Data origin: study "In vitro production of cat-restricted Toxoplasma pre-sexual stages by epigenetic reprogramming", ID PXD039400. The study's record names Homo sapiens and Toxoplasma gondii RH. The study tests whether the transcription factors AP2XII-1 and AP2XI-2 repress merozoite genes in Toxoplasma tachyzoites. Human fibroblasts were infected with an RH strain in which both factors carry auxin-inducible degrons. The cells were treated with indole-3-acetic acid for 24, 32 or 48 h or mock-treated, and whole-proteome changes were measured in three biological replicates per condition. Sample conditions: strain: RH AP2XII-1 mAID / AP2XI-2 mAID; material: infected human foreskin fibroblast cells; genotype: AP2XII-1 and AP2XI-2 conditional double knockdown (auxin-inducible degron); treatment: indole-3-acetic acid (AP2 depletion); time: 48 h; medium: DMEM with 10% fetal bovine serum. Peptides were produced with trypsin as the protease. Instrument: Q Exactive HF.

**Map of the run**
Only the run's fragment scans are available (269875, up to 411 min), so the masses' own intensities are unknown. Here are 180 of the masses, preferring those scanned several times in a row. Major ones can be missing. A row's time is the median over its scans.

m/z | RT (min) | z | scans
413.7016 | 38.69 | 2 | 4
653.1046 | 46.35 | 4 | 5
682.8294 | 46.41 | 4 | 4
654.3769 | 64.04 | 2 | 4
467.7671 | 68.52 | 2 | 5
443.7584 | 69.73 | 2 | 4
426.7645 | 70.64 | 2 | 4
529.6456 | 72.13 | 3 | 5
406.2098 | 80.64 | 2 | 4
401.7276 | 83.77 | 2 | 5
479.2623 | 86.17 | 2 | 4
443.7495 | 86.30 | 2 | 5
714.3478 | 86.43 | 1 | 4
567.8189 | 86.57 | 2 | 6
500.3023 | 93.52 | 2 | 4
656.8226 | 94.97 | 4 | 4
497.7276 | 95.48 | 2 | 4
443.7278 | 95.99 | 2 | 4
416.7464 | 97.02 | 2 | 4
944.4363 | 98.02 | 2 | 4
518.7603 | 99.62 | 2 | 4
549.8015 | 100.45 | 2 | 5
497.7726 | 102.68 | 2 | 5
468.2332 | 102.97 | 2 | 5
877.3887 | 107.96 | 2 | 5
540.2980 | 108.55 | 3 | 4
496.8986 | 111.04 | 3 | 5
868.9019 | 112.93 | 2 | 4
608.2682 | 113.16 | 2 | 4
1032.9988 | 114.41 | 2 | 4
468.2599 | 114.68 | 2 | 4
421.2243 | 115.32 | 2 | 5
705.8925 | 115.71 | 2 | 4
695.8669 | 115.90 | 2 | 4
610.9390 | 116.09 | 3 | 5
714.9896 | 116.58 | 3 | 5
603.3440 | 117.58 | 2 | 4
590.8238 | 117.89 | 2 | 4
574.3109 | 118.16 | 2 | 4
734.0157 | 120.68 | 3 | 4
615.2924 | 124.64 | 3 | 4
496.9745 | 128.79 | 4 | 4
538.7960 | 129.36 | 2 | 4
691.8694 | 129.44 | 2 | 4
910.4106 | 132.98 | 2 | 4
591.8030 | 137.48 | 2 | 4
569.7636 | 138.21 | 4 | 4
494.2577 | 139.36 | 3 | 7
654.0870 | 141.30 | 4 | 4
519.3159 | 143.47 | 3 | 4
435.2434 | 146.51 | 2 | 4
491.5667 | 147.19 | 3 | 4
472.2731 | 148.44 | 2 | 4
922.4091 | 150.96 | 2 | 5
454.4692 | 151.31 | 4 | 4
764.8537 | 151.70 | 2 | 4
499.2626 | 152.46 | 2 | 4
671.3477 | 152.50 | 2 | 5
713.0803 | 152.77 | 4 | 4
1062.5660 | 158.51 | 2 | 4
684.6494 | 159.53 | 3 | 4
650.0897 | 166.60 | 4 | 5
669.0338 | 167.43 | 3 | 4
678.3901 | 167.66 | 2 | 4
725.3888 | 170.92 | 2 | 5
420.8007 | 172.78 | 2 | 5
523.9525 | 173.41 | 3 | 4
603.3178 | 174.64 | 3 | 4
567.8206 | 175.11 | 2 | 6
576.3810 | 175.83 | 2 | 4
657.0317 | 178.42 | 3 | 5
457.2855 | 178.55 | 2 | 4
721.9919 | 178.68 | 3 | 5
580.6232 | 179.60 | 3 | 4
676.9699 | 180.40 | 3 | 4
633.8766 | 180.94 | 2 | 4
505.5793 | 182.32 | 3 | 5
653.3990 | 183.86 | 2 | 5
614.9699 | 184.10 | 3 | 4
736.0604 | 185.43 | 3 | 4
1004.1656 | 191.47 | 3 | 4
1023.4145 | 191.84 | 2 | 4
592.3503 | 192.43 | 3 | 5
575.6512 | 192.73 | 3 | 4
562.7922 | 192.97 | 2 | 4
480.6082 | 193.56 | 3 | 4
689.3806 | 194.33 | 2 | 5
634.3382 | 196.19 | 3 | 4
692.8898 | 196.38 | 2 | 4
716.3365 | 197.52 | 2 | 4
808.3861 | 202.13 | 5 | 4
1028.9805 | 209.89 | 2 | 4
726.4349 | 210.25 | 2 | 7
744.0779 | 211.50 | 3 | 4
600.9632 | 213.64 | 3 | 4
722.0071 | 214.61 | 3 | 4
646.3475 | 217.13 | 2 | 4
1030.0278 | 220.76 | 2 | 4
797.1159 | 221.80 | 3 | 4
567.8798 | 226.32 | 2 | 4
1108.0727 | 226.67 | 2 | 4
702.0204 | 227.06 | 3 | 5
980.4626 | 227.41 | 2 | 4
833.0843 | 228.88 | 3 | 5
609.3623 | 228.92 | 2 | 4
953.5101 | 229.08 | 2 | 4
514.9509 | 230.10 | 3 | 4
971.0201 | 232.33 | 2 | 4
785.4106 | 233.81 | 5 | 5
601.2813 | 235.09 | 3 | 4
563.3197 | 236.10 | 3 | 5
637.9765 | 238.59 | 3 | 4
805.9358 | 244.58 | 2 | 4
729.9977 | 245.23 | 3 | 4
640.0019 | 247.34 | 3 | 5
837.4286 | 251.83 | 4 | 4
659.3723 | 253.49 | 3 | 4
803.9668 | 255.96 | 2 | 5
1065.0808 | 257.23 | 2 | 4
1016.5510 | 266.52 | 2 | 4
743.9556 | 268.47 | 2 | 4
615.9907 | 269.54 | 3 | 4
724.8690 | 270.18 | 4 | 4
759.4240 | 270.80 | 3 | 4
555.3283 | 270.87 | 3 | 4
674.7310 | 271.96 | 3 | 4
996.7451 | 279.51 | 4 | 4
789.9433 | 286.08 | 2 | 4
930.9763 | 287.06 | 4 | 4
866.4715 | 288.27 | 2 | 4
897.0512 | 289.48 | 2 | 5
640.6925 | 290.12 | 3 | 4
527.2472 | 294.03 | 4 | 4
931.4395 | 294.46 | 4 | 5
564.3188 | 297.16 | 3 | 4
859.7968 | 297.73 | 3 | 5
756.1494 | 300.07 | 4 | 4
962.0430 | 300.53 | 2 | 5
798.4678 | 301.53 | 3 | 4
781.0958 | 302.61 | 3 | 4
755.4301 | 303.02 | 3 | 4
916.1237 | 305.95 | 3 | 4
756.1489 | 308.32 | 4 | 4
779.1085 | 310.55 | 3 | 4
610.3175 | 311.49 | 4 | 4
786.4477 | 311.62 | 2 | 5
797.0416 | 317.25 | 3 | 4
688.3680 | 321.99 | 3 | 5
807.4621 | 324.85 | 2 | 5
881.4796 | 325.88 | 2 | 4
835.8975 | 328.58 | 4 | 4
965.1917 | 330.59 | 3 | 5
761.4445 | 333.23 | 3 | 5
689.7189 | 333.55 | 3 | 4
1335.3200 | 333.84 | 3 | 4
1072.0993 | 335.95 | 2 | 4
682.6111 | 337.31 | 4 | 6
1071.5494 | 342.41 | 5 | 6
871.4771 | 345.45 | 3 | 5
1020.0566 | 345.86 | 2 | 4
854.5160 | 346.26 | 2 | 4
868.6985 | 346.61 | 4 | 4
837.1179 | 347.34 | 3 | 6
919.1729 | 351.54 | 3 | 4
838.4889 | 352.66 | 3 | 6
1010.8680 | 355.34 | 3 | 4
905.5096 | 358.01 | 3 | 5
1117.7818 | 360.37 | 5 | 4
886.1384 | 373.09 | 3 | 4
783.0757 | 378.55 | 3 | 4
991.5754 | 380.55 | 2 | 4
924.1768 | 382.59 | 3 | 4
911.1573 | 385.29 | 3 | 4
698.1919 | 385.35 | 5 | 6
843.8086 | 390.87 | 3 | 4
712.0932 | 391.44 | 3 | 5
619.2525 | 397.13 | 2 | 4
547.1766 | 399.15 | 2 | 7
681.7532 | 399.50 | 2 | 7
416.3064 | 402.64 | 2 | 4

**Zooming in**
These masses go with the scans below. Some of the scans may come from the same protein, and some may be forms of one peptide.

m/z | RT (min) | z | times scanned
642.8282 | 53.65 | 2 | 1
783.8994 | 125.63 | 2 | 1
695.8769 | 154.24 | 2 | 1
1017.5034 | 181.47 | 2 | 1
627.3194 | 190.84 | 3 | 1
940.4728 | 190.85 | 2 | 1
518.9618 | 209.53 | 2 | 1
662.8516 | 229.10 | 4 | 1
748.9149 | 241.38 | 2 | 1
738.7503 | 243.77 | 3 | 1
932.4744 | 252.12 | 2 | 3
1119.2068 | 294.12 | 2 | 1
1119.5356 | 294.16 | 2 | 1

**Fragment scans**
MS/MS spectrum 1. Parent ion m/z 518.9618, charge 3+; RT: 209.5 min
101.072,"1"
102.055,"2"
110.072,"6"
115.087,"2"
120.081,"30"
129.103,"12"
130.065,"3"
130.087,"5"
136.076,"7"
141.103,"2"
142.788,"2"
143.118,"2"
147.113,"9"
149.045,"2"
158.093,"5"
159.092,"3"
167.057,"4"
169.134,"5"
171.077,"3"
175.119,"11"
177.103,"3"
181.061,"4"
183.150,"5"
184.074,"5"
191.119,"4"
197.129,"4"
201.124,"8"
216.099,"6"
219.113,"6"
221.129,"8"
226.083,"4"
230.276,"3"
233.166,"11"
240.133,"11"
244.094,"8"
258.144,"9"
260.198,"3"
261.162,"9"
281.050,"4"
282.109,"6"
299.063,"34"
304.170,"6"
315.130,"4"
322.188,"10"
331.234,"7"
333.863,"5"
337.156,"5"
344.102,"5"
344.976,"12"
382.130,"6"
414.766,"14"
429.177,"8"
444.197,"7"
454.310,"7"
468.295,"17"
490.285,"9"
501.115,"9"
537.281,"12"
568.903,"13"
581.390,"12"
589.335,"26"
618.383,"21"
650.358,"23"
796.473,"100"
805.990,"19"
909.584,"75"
ID: NEAAFLLSQIHAIK
P(correct): 0.99
Not ruled out: none
Peak labels:
- immonium Q, 101.072
- immonium E, 102.055
- immonium H, 110.072
- immonium F, 120.081
- y1-H2O, 129.103
- y1-NH3, 130.087
- y1, 147.113
- a2, 216.099
- b2-H2O, 226.083
- b2, 244.094
- y2, 260.198
- b3, 315.130
- int. IHA, 322.188
- y3, 331.234
- y4, 468.295
- y7, 796.473

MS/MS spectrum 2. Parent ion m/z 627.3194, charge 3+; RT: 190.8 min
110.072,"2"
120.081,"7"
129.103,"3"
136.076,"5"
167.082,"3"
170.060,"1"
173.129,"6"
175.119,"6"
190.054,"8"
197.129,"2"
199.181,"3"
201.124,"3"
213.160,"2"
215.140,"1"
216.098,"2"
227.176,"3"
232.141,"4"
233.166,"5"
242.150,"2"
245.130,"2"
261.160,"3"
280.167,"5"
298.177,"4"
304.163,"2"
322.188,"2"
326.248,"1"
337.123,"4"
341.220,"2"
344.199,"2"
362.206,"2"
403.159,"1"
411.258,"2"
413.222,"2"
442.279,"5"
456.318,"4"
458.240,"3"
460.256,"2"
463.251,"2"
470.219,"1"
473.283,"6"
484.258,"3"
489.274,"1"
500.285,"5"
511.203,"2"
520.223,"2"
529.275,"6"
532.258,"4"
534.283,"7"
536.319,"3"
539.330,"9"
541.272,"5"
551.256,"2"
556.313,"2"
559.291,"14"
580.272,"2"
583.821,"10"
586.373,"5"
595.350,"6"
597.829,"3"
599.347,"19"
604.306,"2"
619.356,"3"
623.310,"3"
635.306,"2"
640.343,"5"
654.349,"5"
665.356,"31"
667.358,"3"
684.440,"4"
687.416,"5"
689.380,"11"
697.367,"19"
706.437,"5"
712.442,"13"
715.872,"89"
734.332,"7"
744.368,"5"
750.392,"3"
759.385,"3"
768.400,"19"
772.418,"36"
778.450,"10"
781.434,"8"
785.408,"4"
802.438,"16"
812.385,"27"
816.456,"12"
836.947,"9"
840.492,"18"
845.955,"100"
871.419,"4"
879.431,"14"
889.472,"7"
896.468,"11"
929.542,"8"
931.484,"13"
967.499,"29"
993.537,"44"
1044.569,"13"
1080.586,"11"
ID: [+42.0106]-M[+15.9949]FLTYVVRPGEAPEGR
P(correct): 0.99
Not ruled out: none
Peak labels:
- immonium F, 120.081
- immonium Y, 136.076
- y1, 175.119
- b1, 190.054
- int. LT-H2O, 197.129
- int. LT, 215.140
- y2, 232.141
- int. FL-CO, 233.166
- int. FL, 261.160
- b2, 337.123
- int. FLT-H2O, 344.199
- int. FLT, 362.206
- y4, 458.240
- y5, 529.275
- y10++, 534.283
- b4, 551.256
- y11++, 583.821
- y12++, 665.356
- y13++, 715.872
- y14++, 772.418
- y8, 812.385
- y15-H2O++, 836.947
- y15++, 845.955

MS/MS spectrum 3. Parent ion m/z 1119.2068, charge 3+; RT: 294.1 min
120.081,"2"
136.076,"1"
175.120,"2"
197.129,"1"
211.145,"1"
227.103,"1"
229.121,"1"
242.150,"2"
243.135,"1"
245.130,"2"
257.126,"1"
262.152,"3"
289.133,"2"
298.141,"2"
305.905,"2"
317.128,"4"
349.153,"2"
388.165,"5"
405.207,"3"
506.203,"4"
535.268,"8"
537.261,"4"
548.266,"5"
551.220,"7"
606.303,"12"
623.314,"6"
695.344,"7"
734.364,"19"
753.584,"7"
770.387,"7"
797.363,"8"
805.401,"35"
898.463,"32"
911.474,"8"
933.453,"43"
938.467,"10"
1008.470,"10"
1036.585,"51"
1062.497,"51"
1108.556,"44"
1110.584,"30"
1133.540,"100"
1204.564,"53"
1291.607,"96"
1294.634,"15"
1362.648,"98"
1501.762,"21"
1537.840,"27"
ID: NAMAYYGPPVLTADGEIDIASAAEQAQAC[+57.0215]LSR at M+2
P(correct): 0.90
Not ruled out: none
Peak labels:
- immonium Y, 136.076
- y1, 175.120
- int. PV, 197.129
- int. ID, 229.121
- int. EI, 243.135
- y2, 262.152
- a3, 289.133
- b3, 317.128
- b4, 388.165
- y4, 535.268
- y5, 606.303
- y6, 734.364
- y7, 805.401
- y8, 933.453
- y9, 1062.497
- y10, 1133.540
- y12, 1291.607
- y13, 1362.648

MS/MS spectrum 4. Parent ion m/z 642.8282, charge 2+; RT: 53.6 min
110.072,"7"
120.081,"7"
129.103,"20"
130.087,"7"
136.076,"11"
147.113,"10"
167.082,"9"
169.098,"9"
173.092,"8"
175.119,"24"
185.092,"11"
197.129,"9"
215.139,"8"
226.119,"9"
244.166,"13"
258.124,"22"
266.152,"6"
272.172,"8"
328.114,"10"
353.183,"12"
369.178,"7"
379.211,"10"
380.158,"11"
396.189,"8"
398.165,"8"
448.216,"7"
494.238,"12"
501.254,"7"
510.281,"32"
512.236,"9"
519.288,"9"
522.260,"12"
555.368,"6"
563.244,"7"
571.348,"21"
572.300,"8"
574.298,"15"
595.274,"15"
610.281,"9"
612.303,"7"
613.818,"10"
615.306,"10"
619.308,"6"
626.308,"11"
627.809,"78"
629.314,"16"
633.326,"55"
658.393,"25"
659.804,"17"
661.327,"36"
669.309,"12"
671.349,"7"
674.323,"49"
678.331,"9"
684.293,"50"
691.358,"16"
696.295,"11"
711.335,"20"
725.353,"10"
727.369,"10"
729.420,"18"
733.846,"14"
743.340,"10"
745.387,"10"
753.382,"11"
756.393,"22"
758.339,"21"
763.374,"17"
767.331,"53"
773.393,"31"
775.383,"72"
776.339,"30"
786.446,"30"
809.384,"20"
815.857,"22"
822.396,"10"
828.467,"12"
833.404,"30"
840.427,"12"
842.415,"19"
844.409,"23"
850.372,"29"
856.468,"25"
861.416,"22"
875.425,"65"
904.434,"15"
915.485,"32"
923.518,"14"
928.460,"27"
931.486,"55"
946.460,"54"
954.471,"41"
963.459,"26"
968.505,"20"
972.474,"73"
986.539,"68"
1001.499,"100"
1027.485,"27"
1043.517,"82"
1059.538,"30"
ID: AGLPAVDSSPSGAR
P(correct): 0.85
Not ruled out: none
Peak labels:
- y1, 175.119
- y11++, 522.260
- y6, 574.298
- y7, 661.327
- y8-H2O, 758.339
- y9, 875.425
- y10-H2O, 928.460
- y10, 946.460
- y11, 1043.517

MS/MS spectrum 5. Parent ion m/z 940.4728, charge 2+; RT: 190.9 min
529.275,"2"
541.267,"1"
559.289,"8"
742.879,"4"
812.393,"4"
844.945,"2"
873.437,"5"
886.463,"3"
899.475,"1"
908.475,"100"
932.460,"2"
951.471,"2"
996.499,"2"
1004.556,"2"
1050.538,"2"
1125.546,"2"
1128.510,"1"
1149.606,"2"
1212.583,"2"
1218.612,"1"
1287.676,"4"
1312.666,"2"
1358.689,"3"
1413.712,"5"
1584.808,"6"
ID: [+42.0106]-M[+15.9949]FLTYVVRPGEAPEGR
P(correct): 0.60
Not ruled out: none
Peak labels:
- y5, 529.275
- y8, 812.393
- precursor-CH4SO++, 908.475
- y9-NH3, 951.471
- b8-CH4SO, 1004.556
- b8-H2O, 1050.538
- y11-NH3, 1149.606
- b11-CH4SO, 1287.676
- y12-NH3, 1312.666
- y13-NH3, 1413.712
- b14-CH4SO, 1584.808

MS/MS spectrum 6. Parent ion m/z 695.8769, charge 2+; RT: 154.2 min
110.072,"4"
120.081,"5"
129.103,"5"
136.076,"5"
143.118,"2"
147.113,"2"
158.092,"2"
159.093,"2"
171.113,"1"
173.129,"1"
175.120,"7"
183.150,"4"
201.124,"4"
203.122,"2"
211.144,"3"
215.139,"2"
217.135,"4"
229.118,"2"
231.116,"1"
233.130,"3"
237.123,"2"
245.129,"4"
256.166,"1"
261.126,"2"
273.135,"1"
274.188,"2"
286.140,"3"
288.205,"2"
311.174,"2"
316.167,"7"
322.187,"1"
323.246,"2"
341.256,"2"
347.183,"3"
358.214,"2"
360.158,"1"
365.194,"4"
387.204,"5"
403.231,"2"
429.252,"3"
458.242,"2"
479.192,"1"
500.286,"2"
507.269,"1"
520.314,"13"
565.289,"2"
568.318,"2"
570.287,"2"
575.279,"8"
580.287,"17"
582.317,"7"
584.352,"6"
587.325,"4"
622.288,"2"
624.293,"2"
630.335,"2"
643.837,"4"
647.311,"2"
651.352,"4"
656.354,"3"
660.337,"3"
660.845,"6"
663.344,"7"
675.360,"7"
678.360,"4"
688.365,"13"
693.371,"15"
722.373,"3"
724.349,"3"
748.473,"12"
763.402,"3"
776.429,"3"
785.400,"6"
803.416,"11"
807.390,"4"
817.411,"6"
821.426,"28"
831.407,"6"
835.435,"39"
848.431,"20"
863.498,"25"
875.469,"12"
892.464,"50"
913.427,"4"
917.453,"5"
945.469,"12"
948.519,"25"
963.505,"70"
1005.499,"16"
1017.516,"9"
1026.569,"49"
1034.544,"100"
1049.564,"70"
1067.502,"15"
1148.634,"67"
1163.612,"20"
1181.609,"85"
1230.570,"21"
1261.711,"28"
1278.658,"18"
ID: NLHYDTFLVIR
P(correct): 0.35
Not ruled out: none
Peak labels:
- immonium H, 110.072
- immonium F, 120.081
- immonium Y, 136.076
- y1-NH3, 158.092
- y1, 175.120
- y2, 288.205
- b3-H2O, 347.183
- b3, 365.194
- y9++, 582.317
- y6, 748.473
- y7, 863.498
- y8, 1026.569
- y9, 1163.612

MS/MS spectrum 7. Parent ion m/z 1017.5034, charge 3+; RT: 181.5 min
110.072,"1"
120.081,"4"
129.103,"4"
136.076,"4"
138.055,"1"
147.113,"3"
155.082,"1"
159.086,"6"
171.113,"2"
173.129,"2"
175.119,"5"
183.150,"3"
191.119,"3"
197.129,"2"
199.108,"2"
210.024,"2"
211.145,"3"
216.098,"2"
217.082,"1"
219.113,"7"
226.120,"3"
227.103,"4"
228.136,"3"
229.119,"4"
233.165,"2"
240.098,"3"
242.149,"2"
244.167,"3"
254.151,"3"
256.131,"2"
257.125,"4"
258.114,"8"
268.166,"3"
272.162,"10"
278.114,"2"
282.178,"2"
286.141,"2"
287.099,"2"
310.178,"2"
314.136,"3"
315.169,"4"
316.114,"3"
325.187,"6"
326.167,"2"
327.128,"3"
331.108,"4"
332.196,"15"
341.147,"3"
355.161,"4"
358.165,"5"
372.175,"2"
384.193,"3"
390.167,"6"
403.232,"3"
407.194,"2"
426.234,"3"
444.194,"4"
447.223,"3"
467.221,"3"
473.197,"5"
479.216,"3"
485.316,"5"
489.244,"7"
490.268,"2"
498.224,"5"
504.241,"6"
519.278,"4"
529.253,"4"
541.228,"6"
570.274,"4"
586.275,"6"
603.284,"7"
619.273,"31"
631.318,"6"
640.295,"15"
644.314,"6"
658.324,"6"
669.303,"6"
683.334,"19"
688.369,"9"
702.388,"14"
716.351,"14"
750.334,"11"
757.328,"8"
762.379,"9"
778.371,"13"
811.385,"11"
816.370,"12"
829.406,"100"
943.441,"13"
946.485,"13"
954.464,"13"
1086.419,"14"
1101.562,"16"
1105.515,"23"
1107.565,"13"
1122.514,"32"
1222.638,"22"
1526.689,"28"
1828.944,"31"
ID: unknown

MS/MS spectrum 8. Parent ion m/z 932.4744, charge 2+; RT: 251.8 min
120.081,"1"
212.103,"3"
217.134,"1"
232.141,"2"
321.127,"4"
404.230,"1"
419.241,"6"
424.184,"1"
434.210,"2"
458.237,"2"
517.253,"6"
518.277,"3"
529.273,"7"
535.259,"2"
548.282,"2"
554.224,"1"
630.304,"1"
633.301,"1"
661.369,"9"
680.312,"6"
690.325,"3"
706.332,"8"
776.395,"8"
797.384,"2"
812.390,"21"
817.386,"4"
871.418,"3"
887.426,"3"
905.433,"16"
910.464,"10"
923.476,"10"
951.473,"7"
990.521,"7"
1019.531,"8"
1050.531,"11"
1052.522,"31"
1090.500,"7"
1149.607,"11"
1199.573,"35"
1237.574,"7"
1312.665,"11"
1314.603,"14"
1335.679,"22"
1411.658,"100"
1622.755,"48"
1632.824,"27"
Compared with scan 2, this peptide measures about 16.00 Da lighter. Recurring here: that scan's y2, y4, y5 and y8. Shifted by that mass: scan 2's b2 to 321.127, b4 to 535.259.
ID: [+26.0157]-M[+15.9949]FLTYVVRPGEAPEGR
P(correct): 0.85
Not ruled out: none
Peak labels:
- immonium F, 120.081
- y2, 232.141
- b2, 321.127
- b3, 434.210
- y4, 458.237
- b4-H2O, 517.253
- y5, 529.273
- b4, 535.259
- b5-H2O, 680.312
- b6, 797.384
- y8, 812.390
- precursor-H2O++, 923.476
- y9-NH3, 951.473
- y10-NH3, 1050.531
- b9, 1149.607
- y12-NH3, 1312.665
- b11, 1335.679
- b14, 1632.824
Further peaks fit a co-eluting peptide: KIPNPDFFEDLEPFR/2 at m/z 932.47, with y3 419.241, y4 548.282, y5 661.369, y6 776.395, y7 905.433, y9 1199.573, y10 1314.603, y11 1411.658, y13 1622.755

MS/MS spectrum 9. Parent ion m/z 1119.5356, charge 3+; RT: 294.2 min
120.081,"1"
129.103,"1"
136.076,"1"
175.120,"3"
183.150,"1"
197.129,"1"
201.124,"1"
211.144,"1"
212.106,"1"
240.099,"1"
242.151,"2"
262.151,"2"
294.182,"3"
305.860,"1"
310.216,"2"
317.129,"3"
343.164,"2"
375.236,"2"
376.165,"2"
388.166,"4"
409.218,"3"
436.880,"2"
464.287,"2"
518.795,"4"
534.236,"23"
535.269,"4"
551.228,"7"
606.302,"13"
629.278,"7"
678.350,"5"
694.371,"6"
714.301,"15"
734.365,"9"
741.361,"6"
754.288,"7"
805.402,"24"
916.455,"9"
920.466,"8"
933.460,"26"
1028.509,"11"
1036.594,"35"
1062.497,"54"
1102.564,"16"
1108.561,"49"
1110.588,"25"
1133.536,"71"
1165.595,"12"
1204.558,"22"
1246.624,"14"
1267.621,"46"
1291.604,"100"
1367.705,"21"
ID: NAMAYYGPPVLTADGEIDIASAAEQAQAC[+57.0215]LSR at M+3
P(correct): 0.99
Not ruled out: none
Peak labels:
- immonium Y, 136.076
- y1, 175.120
- int. PV, 197.129
- int. LS, 201.124
- y2, 262.151
- int. PPV, 294.182
- int. PVL, 310.216
- b3, 317.129
- y3, 375.236
- b4, 388.166
- y4, 535.269
- b5, 551.228
- y5, 606.302
- b6, 714.301
- y6, 734.365
- b7-NH3, 754.288
- y7, 805.402
- y8, 933.460
- y9, 1062.497
- y10, 1133.536
- y11, 1204.558
- y12, 1291.604

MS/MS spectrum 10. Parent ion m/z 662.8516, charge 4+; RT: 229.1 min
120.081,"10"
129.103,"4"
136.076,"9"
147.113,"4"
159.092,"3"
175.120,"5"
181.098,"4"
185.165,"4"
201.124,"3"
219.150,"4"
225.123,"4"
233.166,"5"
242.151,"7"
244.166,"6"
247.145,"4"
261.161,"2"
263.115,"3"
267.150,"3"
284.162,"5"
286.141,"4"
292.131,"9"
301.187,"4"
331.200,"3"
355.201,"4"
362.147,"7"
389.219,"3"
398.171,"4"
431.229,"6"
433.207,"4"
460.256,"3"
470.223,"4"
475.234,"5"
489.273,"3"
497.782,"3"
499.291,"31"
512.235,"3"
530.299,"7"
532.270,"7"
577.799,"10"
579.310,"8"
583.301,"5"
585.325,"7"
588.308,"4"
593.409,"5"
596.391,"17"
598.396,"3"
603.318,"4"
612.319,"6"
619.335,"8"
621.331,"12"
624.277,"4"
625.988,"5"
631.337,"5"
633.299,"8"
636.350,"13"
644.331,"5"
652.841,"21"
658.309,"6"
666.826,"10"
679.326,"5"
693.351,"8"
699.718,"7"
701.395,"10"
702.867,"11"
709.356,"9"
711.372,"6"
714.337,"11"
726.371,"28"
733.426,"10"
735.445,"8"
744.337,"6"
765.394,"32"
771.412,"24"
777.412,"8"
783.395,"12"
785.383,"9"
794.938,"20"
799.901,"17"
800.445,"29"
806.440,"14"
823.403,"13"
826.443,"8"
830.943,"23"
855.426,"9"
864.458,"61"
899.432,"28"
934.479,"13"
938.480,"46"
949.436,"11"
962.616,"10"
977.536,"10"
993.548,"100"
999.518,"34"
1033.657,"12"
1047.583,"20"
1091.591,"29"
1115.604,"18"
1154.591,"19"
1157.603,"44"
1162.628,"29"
ID: IQFLGDVPEKDLMANLVEHPASPK
P(correct): 0.99
Not ruled out: none
Peak labels:
- immonium F, 120.081
- y1-H2O, 129.103
- y1, 147.113
- b2-NH3, 225.123
- b2, 242.151
- y2, 244.166
- int. LGD, 286.141
- y3, 331.200
- int. PEK, 355.201
- b3, 389.219
- int. FLGD, 433.207
- int. PEKD, 470.223
- y9++, 489.273
- y5, 499.291
- y17+++, 625.988
- y6, 636.350
- y7, 765.394
- y8, 864.458
- y17++, 938.480
- y9, 977.536
- b9, 999.518
- y10, 1091.591
- y11, 1162.628

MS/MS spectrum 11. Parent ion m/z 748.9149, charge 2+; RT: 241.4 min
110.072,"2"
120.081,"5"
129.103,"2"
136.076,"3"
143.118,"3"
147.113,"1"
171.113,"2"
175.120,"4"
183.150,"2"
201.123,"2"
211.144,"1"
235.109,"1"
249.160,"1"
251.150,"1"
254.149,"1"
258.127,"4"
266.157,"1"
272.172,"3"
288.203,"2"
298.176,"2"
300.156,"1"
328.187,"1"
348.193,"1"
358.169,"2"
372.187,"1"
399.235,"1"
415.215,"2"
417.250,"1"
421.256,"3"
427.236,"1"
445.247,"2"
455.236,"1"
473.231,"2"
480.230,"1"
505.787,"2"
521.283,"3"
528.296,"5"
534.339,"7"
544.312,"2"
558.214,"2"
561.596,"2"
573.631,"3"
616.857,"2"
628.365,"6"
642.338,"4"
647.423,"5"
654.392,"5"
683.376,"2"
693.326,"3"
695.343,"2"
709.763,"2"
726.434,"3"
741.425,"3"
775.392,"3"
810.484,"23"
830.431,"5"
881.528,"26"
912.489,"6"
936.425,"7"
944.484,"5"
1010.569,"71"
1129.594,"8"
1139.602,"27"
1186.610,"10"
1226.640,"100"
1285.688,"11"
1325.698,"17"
ID: RSPTSSAIPLQSPR
P(correct): 0.45
Not ruled out: none
Peak labels:
- y1, 175.120
- y2, 272.172
- b10++, 505.787
- y10++, 528.296
- y7, 810.484
- y8, 881.528
- b10, 1010.569
- y11-NH3, 1139.602

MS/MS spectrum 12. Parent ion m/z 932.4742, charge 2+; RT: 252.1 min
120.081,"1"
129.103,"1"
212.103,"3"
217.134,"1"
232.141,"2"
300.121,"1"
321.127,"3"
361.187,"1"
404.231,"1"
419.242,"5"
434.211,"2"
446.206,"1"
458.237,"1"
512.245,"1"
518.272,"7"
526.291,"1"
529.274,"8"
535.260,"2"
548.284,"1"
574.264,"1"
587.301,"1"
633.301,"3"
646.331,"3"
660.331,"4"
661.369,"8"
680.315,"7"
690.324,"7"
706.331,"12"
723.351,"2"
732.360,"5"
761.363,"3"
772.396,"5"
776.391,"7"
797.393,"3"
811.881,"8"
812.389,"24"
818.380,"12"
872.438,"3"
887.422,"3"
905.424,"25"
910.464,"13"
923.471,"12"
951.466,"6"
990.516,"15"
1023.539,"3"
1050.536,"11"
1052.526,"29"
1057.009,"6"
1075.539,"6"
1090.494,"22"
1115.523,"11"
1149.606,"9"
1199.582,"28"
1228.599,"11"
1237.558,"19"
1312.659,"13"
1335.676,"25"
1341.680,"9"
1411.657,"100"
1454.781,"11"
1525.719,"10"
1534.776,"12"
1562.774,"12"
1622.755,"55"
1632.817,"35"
Same precursor as scan 8 and at about the same time. Shared peaks include that scan's b6, b9, b11, b14, y2, y4, y5 and y8.
ID: [+26.0157]-M[+15.9949]FLTYVVRPGEAPEGR
P(correct): 0.85
Not ruled out: none
Peak labels:
- immonium F, 120.081
- y2, 232.141
- b2, 321.127
- y3, 361.187
- b3, 434.211
- y4, 458.237
- y5-NH3, 512.245
- b8-NH3++, 518.272
- y5, 529.274
- b4, 535.260
- b5-H2O, 680.315
- b6, 797.393
- y8, 812.389
- precursor-H2O++, 923.471
- y9-NH3, 951.466
- y10-NH3, 1050.536
- b9, 1149.606
- y12-NH3, 1312.659
- b11, 1335.676
- b14, 1632.817

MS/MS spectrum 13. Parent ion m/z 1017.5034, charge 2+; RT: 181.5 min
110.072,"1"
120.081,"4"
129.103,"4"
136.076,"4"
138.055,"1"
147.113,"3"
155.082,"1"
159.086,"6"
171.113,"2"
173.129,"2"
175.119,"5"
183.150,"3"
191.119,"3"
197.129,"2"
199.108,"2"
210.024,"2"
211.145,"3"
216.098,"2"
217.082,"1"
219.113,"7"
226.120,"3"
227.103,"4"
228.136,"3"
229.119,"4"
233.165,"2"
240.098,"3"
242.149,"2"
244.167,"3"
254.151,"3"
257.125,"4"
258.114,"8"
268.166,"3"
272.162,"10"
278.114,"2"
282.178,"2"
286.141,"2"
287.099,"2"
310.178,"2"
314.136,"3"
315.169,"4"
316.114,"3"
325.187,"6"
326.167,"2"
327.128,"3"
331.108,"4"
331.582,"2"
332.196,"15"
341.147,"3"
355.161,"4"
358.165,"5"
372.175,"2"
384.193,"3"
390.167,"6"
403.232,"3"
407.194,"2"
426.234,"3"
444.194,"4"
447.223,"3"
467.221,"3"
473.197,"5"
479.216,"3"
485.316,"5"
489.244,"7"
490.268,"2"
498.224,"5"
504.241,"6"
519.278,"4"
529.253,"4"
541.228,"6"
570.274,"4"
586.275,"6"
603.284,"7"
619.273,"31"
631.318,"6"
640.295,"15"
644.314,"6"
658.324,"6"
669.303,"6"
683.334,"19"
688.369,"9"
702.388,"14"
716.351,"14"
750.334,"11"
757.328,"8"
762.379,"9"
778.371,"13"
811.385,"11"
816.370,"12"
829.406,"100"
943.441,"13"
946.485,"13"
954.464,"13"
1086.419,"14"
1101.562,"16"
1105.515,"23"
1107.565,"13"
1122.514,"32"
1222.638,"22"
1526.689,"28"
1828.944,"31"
ID: no reliable match

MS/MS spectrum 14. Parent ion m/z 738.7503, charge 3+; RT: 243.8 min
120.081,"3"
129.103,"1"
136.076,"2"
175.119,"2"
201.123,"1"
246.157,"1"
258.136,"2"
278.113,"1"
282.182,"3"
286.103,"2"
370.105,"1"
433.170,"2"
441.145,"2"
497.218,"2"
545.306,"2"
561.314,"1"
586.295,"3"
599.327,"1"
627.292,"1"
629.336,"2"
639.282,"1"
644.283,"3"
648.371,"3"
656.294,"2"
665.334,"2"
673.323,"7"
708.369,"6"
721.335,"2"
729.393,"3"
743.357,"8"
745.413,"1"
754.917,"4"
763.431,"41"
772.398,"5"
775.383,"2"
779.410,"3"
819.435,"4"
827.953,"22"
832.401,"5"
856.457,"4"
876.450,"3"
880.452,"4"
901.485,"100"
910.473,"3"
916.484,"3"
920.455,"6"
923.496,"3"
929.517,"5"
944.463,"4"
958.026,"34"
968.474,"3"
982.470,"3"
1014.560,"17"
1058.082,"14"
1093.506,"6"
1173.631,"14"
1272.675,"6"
ID: VSLIFEPVRPSLFETGPAVR
P(correct): 0.99
Not ruled out: none
Peak labels:
- immonium F, 120.081
- y1, 175.119
- int. SL, 201.123
- b3-H2O, 282.182
- b10-NH3++, 561.314
- y7, 729.393
- y14-NH3++, 754.917
- y14++, 763.431
- y15-NH3++, 819.435
- y15++, 827.953
- y8, 876.450
- y16++, 901.485
- y17++, 958.026
- y18++, 1014.560
- y19++, 1058.082
- y11, 1173.631

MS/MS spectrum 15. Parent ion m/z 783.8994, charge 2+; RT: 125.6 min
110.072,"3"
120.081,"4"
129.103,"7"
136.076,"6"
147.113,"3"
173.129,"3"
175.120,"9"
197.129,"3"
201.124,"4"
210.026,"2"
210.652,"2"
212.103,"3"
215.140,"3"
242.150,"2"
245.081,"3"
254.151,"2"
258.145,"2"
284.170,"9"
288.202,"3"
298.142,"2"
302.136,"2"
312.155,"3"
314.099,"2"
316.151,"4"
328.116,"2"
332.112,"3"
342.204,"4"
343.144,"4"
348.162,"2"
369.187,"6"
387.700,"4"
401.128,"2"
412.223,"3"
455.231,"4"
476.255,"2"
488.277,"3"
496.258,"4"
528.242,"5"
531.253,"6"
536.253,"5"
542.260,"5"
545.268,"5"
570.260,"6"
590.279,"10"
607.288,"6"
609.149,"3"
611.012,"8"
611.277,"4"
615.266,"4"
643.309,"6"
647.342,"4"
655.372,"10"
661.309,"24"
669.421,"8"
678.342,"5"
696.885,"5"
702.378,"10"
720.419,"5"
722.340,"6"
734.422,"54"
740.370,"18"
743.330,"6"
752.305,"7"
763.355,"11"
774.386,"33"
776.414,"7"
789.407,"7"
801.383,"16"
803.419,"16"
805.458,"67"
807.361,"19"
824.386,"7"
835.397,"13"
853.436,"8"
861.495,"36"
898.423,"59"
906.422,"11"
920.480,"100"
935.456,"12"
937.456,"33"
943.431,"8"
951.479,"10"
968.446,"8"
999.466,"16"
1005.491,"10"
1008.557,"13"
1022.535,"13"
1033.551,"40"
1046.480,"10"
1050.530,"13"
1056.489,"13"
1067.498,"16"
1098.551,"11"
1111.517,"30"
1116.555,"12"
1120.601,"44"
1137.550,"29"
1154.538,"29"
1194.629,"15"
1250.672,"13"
ID: LSDESIDAPVSYLR at M+2
P(correct): 0.99
Not ruled out: none
Peak labels:
- immonium Y, 136.076
- a2, 173.129
- y1, 175.120
- b2, 201.124
- y2, 288.202
- b3-H2O, 298.142
- int. SDE-H2O, 314.099
- b3, 316.151
- int. SDE, 332.112
- y6, 734.422
- precursor-NH3++, 774.386
- y7, 805.458
- y8, 920.480
- y10, 1120.601

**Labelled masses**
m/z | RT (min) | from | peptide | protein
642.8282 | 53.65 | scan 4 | AGLPAVDSSPSGAR | Formin homology 2 domain containing protein (A0A0F7UTW4)
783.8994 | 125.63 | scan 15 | LSDESIDAPVSYLR at M+2 | Formin homology 2 domain containing protein (A0A0F7UTW4)
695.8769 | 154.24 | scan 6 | NLHYDTFLVIR (only a guess) | -
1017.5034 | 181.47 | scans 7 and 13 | unassigned | -
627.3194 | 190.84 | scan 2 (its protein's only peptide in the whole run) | [+42.0106]-M[+15.9949]FLTYVVRPGEAPEGR | Multi-pass transmembrane protein (B9PUL3) (rests on one peptide)
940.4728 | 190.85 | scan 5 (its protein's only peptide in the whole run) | [+42.0106]-M[+15.9949]FLTYVVRPGEAPEGR (uncertain) | Multi-pass transmembrane protein (B9PUL3), if the peptide is right (rests on one peptide)
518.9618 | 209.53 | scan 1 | NEAAFLLSQIHAIK | Formin homology 2 domain containing protein (A0A0F7UTW4)
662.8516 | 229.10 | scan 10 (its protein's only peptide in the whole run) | IQFLGDVPEKDLMANLVEHPASPK | SPRY domain-containing protein (A0A0F7V0U0) (rests on one peptide)
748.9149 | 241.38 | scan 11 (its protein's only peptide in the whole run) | RSPTSSAIPLQSPR (only a guess) | MTUS1, if the peptide is right (rests on one peptide)
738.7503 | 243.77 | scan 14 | VSLIFEPVRPSLFETGPAVR | Formin homology 2 domain containing protein (A0A0F7UTW4)
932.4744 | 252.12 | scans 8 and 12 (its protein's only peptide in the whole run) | [+26.0157]-M[+15.9949]FLTYVVRPGEAPEGR | Multi-pass transmembrane protein (B9PUL3) (rests on one peptide)
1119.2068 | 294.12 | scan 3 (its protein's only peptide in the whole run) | NAMAYYGPPVLTADGEIDIASAAEQAQAC[+57.0215]LSR at M+2 | Multi-pass transmembrane protein (B9PUL3) (rests on one peptide)
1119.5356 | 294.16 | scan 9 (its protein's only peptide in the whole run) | NAMAYYGPPVLTADGEIDIASAAEQAQAC[+57.0215]LSR at M+3 | Multi-pass transmembrane protein (B9PUL3) (rests on one peptide)

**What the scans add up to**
- Scans 1, 4, 14 and 15: 4 peptides of Formin homology 2 domain containing protein (BN1205_000250, A0A0F7UTW4, Toxoplasma gondii). These scans cover residues 322-335, 2216-2235 and 3782-3809 of its 4740 residues.
- Scans 2, 3, 8, 9 and 12: 2 peptides of Multi-pass transmembrane protein (BN1205_046940, B9PUL3, Toxoplasma gondii). These scans cover residues 1-16 and 272-303 of its 305 residues. Scan 5 may belong here too.